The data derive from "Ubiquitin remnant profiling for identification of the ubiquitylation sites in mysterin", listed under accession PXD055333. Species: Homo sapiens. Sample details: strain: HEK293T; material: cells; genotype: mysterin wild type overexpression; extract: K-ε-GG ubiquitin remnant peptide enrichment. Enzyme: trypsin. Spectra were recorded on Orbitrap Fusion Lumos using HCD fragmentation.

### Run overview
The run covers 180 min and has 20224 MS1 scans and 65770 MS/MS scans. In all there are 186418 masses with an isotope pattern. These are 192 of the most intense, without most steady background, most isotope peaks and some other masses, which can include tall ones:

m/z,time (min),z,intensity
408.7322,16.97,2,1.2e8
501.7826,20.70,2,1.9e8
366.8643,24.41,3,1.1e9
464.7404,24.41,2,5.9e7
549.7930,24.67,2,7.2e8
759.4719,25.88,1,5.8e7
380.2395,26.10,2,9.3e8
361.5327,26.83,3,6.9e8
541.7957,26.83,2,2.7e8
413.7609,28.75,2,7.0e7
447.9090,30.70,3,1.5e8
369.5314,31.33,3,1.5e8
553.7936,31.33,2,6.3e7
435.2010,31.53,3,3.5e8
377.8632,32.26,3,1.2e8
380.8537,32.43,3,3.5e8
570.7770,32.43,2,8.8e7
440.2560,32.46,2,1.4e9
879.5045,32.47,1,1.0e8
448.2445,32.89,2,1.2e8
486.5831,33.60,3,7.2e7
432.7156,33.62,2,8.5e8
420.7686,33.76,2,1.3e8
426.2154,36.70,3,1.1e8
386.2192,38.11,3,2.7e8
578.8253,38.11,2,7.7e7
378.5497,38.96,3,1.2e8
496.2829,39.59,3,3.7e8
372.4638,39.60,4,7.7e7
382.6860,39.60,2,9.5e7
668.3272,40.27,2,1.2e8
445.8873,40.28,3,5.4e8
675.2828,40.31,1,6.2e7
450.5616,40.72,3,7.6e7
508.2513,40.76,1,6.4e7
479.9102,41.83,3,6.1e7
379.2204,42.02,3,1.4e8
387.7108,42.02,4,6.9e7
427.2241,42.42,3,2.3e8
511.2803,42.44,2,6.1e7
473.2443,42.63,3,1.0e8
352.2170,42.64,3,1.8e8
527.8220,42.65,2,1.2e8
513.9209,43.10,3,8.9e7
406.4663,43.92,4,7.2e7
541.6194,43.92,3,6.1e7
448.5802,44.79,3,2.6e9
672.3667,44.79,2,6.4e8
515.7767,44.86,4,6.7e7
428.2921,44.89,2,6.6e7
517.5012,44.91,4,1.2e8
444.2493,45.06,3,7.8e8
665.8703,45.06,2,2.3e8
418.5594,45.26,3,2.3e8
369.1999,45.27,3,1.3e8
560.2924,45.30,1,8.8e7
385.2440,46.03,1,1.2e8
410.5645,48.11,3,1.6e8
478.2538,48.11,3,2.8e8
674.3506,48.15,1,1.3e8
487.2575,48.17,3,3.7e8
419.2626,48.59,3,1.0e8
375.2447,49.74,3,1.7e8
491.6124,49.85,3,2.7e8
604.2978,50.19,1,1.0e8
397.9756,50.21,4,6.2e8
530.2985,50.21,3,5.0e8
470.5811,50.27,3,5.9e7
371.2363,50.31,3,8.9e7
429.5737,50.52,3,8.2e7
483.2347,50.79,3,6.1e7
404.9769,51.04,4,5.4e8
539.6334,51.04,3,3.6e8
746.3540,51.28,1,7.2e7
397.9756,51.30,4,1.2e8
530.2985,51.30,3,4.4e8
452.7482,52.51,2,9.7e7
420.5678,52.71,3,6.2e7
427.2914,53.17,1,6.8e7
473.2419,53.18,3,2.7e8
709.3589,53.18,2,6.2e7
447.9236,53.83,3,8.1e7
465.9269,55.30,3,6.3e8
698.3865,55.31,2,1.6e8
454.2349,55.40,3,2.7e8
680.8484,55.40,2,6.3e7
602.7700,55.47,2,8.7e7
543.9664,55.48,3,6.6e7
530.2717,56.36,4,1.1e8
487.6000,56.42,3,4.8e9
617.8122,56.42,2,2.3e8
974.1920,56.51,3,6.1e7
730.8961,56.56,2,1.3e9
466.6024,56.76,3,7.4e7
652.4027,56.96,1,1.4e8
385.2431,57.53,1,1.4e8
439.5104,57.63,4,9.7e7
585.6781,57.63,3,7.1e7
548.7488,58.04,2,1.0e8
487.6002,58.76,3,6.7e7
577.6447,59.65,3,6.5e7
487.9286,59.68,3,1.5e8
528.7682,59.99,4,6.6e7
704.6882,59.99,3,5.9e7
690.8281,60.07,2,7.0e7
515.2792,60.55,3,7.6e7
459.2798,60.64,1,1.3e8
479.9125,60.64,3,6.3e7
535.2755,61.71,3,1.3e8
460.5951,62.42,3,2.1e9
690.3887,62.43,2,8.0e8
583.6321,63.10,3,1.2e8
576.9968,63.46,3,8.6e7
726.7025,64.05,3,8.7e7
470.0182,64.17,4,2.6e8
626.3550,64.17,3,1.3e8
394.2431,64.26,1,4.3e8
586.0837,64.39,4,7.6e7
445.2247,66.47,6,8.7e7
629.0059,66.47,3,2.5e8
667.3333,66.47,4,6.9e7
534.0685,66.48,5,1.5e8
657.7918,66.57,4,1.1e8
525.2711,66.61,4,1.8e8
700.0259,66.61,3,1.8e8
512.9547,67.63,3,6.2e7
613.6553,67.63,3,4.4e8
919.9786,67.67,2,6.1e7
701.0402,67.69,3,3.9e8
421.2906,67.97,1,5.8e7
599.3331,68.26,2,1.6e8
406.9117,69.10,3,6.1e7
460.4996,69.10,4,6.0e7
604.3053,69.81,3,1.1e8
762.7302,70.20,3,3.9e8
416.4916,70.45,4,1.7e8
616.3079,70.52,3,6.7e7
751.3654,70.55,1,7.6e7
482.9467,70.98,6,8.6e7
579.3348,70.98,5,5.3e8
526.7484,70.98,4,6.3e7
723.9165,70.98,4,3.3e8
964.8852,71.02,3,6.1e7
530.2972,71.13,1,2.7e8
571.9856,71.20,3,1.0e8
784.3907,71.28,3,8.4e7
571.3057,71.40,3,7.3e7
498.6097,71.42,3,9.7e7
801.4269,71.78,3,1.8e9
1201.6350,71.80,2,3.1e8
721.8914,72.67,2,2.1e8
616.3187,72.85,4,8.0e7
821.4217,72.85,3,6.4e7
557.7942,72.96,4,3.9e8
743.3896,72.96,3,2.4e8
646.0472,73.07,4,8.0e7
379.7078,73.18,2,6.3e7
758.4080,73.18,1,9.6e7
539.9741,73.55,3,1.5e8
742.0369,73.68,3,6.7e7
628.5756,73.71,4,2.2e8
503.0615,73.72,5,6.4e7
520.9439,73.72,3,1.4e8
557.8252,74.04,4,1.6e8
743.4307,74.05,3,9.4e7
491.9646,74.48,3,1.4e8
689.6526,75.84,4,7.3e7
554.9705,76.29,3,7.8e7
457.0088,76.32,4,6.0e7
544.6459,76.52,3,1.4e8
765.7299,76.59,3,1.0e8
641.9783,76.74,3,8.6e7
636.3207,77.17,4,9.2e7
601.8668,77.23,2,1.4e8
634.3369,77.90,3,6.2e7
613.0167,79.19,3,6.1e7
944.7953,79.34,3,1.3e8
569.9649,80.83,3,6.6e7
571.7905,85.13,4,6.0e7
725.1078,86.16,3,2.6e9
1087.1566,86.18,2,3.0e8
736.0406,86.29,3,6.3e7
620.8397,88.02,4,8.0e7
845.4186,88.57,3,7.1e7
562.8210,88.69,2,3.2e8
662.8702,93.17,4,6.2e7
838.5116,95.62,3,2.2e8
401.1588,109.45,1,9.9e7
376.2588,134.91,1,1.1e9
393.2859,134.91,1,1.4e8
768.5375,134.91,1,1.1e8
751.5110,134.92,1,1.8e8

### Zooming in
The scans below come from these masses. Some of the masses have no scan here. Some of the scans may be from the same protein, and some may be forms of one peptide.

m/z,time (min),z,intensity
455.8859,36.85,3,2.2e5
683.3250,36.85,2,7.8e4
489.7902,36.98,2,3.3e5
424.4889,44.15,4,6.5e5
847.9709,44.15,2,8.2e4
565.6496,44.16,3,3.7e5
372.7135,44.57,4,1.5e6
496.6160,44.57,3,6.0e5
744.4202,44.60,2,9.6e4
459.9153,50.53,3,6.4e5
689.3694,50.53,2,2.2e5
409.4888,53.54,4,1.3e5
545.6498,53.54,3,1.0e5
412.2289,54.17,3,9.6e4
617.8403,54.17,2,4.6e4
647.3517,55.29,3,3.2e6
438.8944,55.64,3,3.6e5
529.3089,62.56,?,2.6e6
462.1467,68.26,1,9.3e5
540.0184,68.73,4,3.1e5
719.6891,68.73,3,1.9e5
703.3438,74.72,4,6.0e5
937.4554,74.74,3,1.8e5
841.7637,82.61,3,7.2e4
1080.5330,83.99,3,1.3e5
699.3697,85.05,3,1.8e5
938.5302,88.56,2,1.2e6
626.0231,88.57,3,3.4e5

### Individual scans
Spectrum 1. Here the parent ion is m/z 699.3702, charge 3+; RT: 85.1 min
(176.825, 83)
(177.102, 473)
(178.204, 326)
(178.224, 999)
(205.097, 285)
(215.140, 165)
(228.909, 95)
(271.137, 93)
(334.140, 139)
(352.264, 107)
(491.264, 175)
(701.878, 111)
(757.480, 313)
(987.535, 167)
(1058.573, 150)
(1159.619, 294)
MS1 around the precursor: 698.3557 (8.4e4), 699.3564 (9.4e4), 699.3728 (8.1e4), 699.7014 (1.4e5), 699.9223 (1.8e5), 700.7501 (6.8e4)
Call: GFELTFK[GG]TADDPSLSLIK, 90%
Interpreted peaks:
* 177.102 = a2
* 205.097 = b2
* 215.140 = int. LT
* 334.140 = b3
* 491.264 = int. TFK[GG]
* 757.480 = y7
* 987.535 = y9
* 1058.573 = y10
* 1159.619 = y11

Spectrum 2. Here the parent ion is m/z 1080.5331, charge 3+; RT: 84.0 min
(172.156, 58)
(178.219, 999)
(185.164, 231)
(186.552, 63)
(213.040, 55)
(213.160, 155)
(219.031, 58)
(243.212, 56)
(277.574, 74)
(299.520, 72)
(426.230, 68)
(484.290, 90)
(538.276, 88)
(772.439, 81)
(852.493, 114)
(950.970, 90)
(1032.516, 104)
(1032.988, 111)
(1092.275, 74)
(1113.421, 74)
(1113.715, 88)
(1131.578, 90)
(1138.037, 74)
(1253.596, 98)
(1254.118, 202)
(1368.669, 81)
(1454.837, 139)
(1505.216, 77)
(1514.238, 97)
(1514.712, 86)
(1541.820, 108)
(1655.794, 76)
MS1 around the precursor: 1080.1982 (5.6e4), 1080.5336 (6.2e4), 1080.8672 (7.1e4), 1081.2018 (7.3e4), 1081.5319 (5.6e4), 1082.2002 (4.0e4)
Call: LVEYDIDEVVYDEDSPYQNIK[GG]ILHSK selected as M+1, 85%
Interpreted peaks:
* 185.164 = a2
* 213.160 = b2
* 484.290 = y4
* 950.970 = y15²⁺
* 1032.516 = y16²⁺
* 1131.578 = y18²⁺
* 1253.596 = y20²⁺
* 1454.837 = y11
* 1505.216 = y24-NH3²⁺
* 1541.820 = y12

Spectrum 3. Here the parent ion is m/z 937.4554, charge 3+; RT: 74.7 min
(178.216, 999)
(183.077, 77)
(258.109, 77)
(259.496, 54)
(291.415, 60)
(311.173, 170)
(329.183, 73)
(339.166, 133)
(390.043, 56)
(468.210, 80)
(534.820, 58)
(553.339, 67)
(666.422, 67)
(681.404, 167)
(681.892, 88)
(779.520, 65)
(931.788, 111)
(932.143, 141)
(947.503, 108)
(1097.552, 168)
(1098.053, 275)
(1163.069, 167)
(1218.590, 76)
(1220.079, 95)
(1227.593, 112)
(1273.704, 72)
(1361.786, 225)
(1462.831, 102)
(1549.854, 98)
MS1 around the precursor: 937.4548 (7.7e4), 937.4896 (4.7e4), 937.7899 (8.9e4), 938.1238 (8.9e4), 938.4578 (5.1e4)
Call: EAGVEMGDEDDLSTPNEK[GG]LLGHLVK, 90%
Interpreted peaks:
* 183.077 = b2-H2O
* 258.109 = b3
* 339.166 = b4-H2O
* 468.210 = b5-H2O
* 553.339 = y5
* 666.422 = y6
* 681.404 = y11²⁺
* 779.520 = y7
* 931.788 = prec-NH3³⁺
* 1097.552 = y19²⁺
* 1098.053 = y19²⁺ iso1
* 1163.069 = y20²⁺
* 1218.590 = y21-H2O²⁺
* 1227.593 = y21²⁺
* 1361.786 = y11
* 1462.831 = y12
* 1549.854 = y13

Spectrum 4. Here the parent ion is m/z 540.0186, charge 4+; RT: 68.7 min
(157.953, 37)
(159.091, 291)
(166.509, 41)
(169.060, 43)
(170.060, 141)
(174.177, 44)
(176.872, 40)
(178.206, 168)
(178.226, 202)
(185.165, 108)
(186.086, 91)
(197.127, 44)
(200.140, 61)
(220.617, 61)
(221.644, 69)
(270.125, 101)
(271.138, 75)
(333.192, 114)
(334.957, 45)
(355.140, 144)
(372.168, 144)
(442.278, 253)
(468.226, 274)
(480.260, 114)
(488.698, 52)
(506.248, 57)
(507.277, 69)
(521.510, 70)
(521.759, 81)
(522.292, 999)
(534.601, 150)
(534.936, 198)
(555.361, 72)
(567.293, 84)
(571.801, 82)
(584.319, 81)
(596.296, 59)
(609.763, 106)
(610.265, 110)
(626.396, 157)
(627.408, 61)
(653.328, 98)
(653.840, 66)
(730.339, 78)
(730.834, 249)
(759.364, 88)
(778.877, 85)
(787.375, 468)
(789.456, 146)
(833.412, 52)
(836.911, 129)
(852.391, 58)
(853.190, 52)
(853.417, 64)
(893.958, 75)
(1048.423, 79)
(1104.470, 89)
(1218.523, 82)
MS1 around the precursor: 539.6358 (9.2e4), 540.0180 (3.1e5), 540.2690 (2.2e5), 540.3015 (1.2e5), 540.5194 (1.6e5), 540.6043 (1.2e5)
Call: WGQIVLK[GG]NDHQEDFWK, 99%
Interpreted peaks:
* 159.091 = immonium W
* 333.192 = y2
* 355.140 = b3-NH3
* 372.168 = b3
* 468.226 = b4-NH3
* 480.260 = y3
* 567.293 = b5-NH3
* 584.319 = b5
* 609.763 = y9²⁺
* 610.265 = y9²⁺ iso1
* 653.328 = b10²⁺
* 730.834 = y10²⁺
* 787.375 = y11²⁺
* 836.911 = y12²⁺
* 852.391 = y6
* 1104.470 = y8
* 1218.523 = y9

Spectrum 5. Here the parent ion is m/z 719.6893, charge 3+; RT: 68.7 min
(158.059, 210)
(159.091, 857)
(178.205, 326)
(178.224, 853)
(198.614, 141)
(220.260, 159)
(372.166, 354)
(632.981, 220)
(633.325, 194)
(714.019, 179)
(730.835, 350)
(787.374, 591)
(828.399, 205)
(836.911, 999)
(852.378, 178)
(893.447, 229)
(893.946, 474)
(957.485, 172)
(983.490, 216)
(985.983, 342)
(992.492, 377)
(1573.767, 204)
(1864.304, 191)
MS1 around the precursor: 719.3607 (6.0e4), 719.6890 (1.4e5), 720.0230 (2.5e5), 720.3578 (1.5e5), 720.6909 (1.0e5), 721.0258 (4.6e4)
The same neutral mass as scan 4, at another charge and at about the same time. Shared peaks include scan 4's b3, y6, y10²⁺, y11²⁺ and y12²⁺.
Call: WGQIVLK[GG]NDHQEDFWK, 70% / WGQIVLKNDHQEDFWK[GG], 20%
The peaks do not settle the modification site.
Interpreted peaks, assuming the first:
* 159.091 = immonium W
* 372.166 = b3
* 714.019 = prec-NH3³⁺
* 730.835 = y10²⁺
* 787.374 = y11²⁺
* 828.399 = y12-NH3²⁺
* 836.911 = y12²⁺
* 852.378 = y6
* 893.447 = y13²⁺
* 893.946 = y13²⁺ iso1
* 957.485 = y14²⁺
* 985.983 = y15²⁺
* 1573.767 = y11

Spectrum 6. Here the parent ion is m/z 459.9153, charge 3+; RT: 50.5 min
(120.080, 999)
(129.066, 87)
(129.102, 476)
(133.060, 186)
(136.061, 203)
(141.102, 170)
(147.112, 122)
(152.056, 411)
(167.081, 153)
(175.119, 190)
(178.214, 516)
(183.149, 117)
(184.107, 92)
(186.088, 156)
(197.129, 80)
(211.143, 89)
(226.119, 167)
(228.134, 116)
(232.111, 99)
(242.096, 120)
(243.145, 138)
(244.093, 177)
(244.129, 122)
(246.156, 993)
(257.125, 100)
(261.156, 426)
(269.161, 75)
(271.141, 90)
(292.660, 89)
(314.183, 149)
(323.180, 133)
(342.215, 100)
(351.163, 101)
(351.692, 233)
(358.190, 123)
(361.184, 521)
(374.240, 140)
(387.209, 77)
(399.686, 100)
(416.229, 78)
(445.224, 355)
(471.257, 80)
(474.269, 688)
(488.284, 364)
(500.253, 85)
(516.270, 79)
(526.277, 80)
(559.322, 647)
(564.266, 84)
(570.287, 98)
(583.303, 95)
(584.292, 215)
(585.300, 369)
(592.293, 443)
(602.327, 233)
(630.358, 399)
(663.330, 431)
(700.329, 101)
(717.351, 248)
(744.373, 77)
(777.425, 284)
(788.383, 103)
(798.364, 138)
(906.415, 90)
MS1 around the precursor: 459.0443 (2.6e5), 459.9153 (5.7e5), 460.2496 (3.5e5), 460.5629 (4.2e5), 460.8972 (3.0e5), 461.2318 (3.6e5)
Call: QMVK[GG]FAANINK, 99%
Interpreted peaks:
* 120.080 = immonium F
* 129.102 = y1-H2O
* 147.112 = y1
* 232.111 = a2
* 242.096 = b2-H2O
* 243.145 = y2-H2O
* 244.129 = y2-NH3
* 257.125 = int. AAN
* 261.156 = y2
* 374.240 = y3
* 471.257 = y4-NH3
* 488.284 = y4
* 559.322 = y5
* 583.303 = b4-H2O
* 584.292 = b4-NH3
* 630.358 = y6
* 777.425 = y7

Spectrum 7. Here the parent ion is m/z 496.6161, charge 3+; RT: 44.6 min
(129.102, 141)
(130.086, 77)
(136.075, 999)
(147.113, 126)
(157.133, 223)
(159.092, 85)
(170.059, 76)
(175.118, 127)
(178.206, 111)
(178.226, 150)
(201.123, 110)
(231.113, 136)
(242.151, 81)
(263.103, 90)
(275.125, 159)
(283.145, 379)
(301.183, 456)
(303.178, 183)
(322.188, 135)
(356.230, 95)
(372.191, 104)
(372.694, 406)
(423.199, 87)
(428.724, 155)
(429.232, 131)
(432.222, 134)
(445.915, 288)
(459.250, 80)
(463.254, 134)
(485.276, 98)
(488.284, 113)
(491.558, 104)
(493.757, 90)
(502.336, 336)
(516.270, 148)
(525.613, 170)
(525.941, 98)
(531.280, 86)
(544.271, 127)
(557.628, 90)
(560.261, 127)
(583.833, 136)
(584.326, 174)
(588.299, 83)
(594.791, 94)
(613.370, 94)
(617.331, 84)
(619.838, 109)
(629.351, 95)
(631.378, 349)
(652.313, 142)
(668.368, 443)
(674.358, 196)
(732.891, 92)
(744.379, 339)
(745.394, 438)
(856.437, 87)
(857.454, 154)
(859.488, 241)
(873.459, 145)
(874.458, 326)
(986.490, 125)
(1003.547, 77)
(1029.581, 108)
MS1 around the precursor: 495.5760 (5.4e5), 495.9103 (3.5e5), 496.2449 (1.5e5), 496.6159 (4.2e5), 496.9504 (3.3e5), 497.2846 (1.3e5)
Call: ALHHGIDLEK[GG]IK, 99%
Interpreted peaks:
* 129.102 = y1-H2O
* 130.086 = y1-NH3
* 147.113 = y1
* 157.133 = a2
* 322.188 = b3
* 372.694 = b7²⁺
* 423.199 = int. HGID
* 429.232 = b8²⁺
* 459.250 = b4
* 493.757 = b9²⁺
* 502.336 = y3
* 516.270 = b5
* 583.833 = y9²⁺
* 613.370 = y4-H2O
* 629.351 = b6
* 631.378 = y4
* 744.379 = b7
* 857.454 = b8
* 859.488 = y6
* 986.490 = b9
* 1029.581 = y8

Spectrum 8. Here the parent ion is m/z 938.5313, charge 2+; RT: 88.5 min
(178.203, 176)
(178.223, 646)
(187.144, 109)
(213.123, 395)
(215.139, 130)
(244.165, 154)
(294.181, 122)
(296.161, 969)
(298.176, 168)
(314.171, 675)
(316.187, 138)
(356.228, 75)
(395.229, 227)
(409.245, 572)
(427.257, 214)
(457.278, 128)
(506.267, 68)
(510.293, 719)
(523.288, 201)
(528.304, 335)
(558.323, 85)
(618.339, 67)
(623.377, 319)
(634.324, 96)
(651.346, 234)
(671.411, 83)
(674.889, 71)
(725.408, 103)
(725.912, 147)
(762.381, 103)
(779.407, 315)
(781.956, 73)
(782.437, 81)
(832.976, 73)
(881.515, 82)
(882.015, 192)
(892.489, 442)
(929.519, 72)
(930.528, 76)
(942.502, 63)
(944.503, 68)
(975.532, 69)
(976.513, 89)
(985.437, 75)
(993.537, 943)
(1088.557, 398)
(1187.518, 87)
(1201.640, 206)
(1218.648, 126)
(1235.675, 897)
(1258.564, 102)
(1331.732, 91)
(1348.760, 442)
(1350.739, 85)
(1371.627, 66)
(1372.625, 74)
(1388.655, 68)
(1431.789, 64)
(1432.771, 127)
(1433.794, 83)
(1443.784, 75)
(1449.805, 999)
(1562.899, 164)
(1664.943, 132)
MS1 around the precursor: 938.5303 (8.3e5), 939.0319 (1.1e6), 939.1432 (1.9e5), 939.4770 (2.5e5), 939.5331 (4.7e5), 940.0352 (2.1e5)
Call: [Acetyl]-AVTITLK[GG]TLQQQTFK, 99%
Interpreted peaks:
* 187.144 = int. TI-CO
* 213.123 = b2
* 215.139 = int. TI
* 294.181 = y2
* 296.161 = b3-H2O
* 298.176 = int. TIT-H2O
* 314.171 = b3
* 316.187 = int. TIT
* 356.228 = int. LK[GG]
* 395.229 = y3
* 409.245 = b4-H2O
* 427.257 = b4
* 457.278 = int. TLK[GG]
* 506.267 = y4-NH3
* 510.293 = b5-H2O
* 523.288 = y4
* 528.304 = b5
* 558.323 = int. TLK[GG]T
* 618.339 = y9²⁺
* 623.377 = b6-H2O
* 634.324 = y5-NH3
* 651.346 = y5
* 674.889 = y10²⁺
* 725.408 = y11²⁺
* 725.912 = y11²⁺ iso1
* 762.381 = y6-NH3
* 779.407 = y6
* 781.956 = y12²⁺
* 882.015 = y14²⁺
* 892.489 = y7
* 929.519 = prec-H2O²⁺
* 975.532 = y8-H2O
* 976.513 = y8-NH3
* 993.537 = y8
* 1218.648 = y9-NH3
* 1235.675 = y9
* 1331.732 = y10-NH3
* 1348.760 = y10
* 1431.789 = y11-H2O
* 1432.771 = y11-NH3
* 1449.805 = y11
* 1562.899 = y12

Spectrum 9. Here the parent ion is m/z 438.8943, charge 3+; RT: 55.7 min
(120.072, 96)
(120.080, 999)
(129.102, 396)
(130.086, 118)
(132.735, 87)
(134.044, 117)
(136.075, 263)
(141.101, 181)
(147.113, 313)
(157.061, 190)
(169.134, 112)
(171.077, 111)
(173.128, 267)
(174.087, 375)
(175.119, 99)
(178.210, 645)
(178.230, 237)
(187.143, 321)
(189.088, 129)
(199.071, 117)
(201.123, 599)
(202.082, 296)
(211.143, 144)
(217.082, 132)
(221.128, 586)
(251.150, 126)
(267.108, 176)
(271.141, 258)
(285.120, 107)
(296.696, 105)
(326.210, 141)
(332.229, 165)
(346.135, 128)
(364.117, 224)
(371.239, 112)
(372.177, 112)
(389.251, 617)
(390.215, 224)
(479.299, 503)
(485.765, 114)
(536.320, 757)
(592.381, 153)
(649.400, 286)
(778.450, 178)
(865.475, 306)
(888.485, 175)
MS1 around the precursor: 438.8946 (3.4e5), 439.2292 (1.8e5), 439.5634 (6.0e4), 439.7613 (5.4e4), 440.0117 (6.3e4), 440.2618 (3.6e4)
Call: NSTFSEIFK[GG]K, 99%
Interpreted peaks:
* 120.080 = immonium F
* 129.102 = y1-H2O
* 130.086 = y1-NH3
* 147.113 = y1
* 174.087 = a2
* 202.082 = b2
* 285.120 = b3-H2O
* 371.239 = y2-H2O
* 389.251 = y2
* 536.320 = y3
* 649.400 = y4
* 778.450 = y5
* 865.475 = y6

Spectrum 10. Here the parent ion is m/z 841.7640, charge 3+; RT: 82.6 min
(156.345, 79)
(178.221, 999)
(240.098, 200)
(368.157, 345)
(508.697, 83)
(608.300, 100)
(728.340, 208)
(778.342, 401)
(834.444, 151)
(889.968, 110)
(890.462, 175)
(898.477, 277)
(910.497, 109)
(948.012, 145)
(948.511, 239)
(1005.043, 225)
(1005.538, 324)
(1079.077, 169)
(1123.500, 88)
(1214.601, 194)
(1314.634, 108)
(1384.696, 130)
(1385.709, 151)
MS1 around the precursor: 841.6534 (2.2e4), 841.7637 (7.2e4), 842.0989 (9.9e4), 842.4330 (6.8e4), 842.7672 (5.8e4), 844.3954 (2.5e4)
Call: [Gln->pyro-Glu]-QQQFNVQALVAVGDHASK[GG]QMVK, 90%
Interpreted peaks:
* 240.098 = b2
* 368.157 = b3
* 728.340 = b6
* 834.444 = y6
* 889.968 = y16-NH3²⁺
* 890.462 = y16-NH3²⁺ iso1
* 898.477 = y16²⁺
* 948.012 = y17²⁺
* 948.511 = y17²⁺ iso1
* 1005.043 = y18²⁺
* 1005.538 = y18²⁺ iso1
* 1214.601 = y10
* 1384.696 = y12
* 1385.709 = y12 iso1

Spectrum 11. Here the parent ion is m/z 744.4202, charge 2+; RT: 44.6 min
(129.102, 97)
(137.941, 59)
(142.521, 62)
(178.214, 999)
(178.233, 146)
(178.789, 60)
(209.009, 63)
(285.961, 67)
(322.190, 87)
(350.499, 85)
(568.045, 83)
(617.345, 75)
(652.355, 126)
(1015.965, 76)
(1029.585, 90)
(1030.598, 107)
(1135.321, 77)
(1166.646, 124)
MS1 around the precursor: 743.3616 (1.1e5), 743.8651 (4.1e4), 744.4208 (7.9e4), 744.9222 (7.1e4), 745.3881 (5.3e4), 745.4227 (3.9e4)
Call: ALHHGIDLEK[GG]IK, 85%
Interpreted peaks:
* 129.102 = y1-H2O
* 322.190 = b3
* 652.355 = y10²⁺
* 1029.585 = y8
* 1166.646 = y9

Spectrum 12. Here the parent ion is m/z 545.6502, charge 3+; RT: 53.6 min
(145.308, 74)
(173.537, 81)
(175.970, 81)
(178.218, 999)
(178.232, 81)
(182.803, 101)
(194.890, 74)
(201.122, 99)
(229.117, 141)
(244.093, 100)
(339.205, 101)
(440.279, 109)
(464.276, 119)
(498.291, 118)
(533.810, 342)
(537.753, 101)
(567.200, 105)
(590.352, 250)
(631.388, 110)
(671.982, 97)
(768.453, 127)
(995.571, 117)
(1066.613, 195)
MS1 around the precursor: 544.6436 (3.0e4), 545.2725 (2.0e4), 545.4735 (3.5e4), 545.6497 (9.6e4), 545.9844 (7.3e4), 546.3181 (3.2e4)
Call: LDQVIAGAVHK[GG]TIR, 90%
Interpreted peaks:
* 201.122 = a2
* 229.117 = b2
* 244.093 = int. DQ
* 498.291 = y8²⁺
* 533.810 = y9²⁺
* 590.352 = y10²⁺
* 631.388 = y4
* 768.453 = y5
* 995.571 = y8
* 1066.613 = y9

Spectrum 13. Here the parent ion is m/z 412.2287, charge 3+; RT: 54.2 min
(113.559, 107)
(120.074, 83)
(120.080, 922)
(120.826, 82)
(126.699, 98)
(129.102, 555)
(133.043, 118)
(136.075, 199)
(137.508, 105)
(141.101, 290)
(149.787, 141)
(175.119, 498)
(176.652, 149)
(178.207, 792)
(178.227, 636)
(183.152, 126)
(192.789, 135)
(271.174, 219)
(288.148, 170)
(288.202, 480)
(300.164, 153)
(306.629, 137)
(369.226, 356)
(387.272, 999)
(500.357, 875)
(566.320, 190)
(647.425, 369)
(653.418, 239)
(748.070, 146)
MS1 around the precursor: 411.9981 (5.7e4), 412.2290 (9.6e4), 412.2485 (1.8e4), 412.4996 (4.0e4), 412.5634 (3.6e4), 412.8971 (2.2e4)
Call: GK[GG]QC[Carbamidomethyl]FLVLR, 99%
Interpreted peaks:
* 120.080 = immonium F
* 133.043 = immonium C(cam)
* 175.119 = y1
* 271.174 = y2-NH3
* 288.202 = y2
* 300.164 = b2
* 387.272 = y3
* 500.357 = y4
* 647.425 = y5

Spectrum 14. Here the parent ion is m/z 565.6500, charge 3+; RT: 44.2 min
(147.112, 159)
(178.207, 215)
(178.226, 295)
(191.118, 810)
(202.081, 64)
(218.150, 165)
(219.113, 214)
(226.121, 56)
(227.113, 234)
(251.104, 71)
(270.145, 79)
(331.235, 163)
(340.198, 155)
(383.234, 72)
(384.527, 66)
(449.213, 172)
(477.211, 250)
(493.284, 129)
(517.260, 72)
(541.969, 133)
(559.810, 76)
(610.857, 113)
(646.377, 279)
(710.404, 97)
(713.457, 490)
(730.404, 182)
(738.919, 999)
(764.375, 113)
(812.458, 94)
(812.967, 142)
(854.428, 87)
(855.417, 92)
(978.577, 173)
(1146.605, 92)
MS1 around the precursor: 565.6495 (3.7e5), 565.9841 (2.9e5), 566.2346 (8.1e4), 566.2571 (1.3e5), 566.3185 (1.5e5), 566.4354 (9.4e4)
Call: AFGQAK[GG]HQPTAIIAK, 99%
Interpreted peaks:
* 147.112 = y1
* 191.118 = a2
* 218.150 = y2
* 219.113 = b2
* 270.145 = int. PTA
* 331.235 = y3
* 541.969 = y14³⁺
* 610.857 = y10²⁺
* 646.377 = y11²⁺
* 710.404 = y12²⁺
* 713.457 = y7
* 730.404 = b13-H2O²⁺
* 738.919 = y13²⁺
* 812.458 = y14²⁺
* 854.428 = b7
* 978.577 = y9

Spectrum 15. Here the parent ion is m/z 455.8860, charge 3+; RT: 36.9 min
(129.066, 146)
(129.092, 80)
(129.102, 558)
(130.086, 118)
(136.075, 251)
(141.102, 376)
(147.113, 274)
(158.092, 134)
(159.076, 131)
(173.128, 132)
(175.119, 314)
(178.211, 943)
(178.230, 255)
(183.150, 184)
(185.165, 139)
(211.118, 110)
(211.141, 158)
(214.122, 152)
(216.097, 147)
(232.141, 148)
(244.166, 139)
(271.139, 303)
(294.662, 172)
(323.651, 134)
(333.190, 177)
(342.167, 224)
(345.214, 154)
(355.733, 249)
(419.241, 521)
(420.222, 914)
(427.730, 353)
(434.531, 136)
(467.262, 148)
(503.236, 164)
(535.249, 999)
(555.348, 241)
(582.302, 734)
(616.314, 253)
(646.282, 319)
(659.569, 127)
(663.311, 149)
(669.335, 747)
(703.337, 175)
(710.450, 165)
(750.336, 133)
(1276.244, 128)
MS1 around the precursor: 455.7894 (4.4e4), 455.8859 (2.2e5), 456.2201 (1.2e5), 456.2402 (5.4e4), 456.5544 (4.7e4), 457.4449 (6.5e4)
Call: MK[GG]ELSQDSTGR, 99%
Interpreted peaks:
* 158.092 = y1-NH3
* 175.119 = y1
* 232.141 = y2
* 333.190 = y3
* 420.222 = y4
* 503.236 = b3
* 535.249 = y5
* 616.314 = b4
* 646.282 = y6-NH3
* 663.311 = y6
* 703.337 = b5
* 750.336 = y7

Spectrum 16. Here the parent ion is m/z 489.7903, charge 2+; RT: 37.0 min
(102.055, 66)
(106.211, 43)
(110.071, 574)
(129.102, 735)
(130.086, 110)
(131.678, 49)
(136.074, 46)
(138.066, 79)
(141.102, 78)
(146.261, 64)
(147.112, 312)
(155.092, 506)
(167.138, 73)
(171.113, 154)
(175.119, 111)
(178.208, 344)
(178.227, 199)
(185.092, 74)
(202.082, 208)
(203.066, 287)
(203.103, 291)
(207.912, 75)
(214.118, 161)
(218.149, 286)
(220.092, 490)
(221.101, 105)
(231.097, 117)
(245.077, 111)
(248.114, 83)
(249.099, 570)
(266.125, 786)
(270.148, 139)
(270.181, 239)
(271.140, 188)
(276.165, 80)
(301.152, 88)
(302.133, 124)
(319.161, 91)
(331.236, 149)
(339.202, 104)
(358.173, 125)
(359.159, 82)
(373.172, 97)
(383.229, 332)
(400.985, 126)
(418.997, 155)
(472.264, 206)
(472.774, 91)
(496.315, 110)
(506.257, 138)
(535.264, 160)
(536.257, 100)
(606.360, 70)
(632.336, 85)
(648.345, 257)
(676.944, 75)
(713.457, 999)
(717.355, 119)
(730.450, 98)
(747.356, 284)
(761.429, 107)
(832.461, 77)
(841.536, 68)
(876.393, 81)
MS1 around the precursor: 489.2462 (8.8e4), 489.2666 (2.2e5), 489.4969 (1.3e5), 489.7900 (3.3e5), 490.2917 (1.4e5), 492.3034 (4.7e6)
Relative to scan 14, the neutral mass is about 716.36 Da lighter. The peaks in common include that scan's y1, y2, y3 and y7.
Call: HQPTAIIAK, 98%
Interpreted peaks:
* 110.071 = immonium H
* 129.102 = y1-H2O
* 130.086 = y1-NH3
* 147.112 = y1
* 218.149 = y2
* 248.114 = b2-H2O
* 249.099 = b2-NH3
* 266.125 = b2
* 331.236 = y3
* 383.229 = int. PTAI
* 496.315 = int. PTAII
* 535.264 = b5
* 648.345 = b6
* 713.457 = y7
* 761.429 = b7
* 832.461 = b8

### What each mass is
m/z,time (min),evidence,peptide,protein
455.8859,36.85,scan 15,MK[GG]ELSQDSTGR,SMS
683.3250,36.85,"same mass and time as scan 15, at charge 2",MK[GG]ELSQDSTGR,SMS
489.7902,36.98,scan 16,HQPTAIIAK,TKT
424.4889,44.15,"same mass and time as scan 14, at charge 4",AFGQAK[GG]HQPTAIIAK,TKT
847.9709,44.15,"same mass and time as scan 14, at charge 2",AFGQAK[GG]HQPTAIIAK,TKT
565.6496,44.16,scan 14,AFGQAK[GG]HQPTAIIAK,TKT
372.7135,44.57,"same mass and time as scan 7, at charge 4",ALHHGIDLEK[GG]IK,DARS1
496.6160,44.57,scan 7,ALHHGIDLEK[GG]IK,DARS1
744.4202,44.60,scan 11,ALHHGIDLEK[GG]IK,DARS1
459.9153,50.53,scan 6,QMVK[GG]FAANINK,DARS1
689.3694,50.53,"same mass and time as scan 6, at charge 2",QMVK[GG]FAANINK,DARS1
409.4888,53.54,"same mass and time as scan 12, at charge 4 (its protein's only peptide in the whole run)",LDQVIAGAVHK[GG]TIR,MOAP1 (rests on one peptide)
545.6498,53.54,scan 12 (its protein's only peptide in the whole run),LDQVIAGAVHK[GG]TIR,MOAP1 (rests on one peptide)
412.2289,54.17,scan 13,GK[GG]QC[Carbamidomethyl]FLVLR,DARS1
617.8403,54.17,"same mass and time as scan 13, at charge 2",GK[GG]QC[Carbamidomethyl]FLVLR,DARS1
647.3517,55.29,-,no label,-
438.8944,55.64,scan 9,NSTFSEIFK[GG]K,TKT
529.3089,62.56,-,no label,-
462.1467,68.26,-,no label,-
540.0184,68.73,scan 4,WGQIVLK[GG]NDHQEDFWK,RNPEP
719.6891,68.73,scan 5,WGQIVLK[GG]NDHQEDFWK (site uncertain),RNPEP
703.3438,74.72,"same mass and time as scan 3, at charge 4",EAGVEMGDEDDLSTPNEK[GG]LLGHLVK,DARS1
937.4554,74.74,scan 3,EAGVEMGDEDDLSTPNEK[GG]LLGHLVK,DARS1
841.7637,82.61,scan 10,[Gln->pyro-Glu]-QQQFNVQALVAVGDHASK[GG]QMVK,DARS1
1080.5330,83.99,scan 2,LVEYDIDEVVYDEDSPYQNIK[GG]ILHSK selected as M+1,SMS
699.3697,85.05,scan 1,GFELTFK[GG]TADDPSLSLIK,DDOST
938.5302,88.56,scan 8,[Acetyl]-AVTITLK[GG]TLQQQTFK,RAD23A
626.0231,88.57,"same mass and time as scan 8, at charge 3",[Acetyl]-AVTITLK[GG]TLQQQTFK,RAD23A

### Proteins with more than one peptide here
- Scans 2 and 15: 2 peptides of Spermine synthase (SMS, P52788). These scans cover residues 97-107 and 131-156 of its 366 residues.
- Scans 3, 6, 7, 10, 11 and 13: 5 peptides of Aspartate--tRNA ligase, cytoplasmic (DARS1, P14868). These scans cover residues 73-110, 357-381 and 442-453 of its 501 residues.
- Scans 9, 14 and 16: 3 peptides of Transketolase (TKT, P29401). These scans cover residues 227-241 and 344-353 of its 623 residues.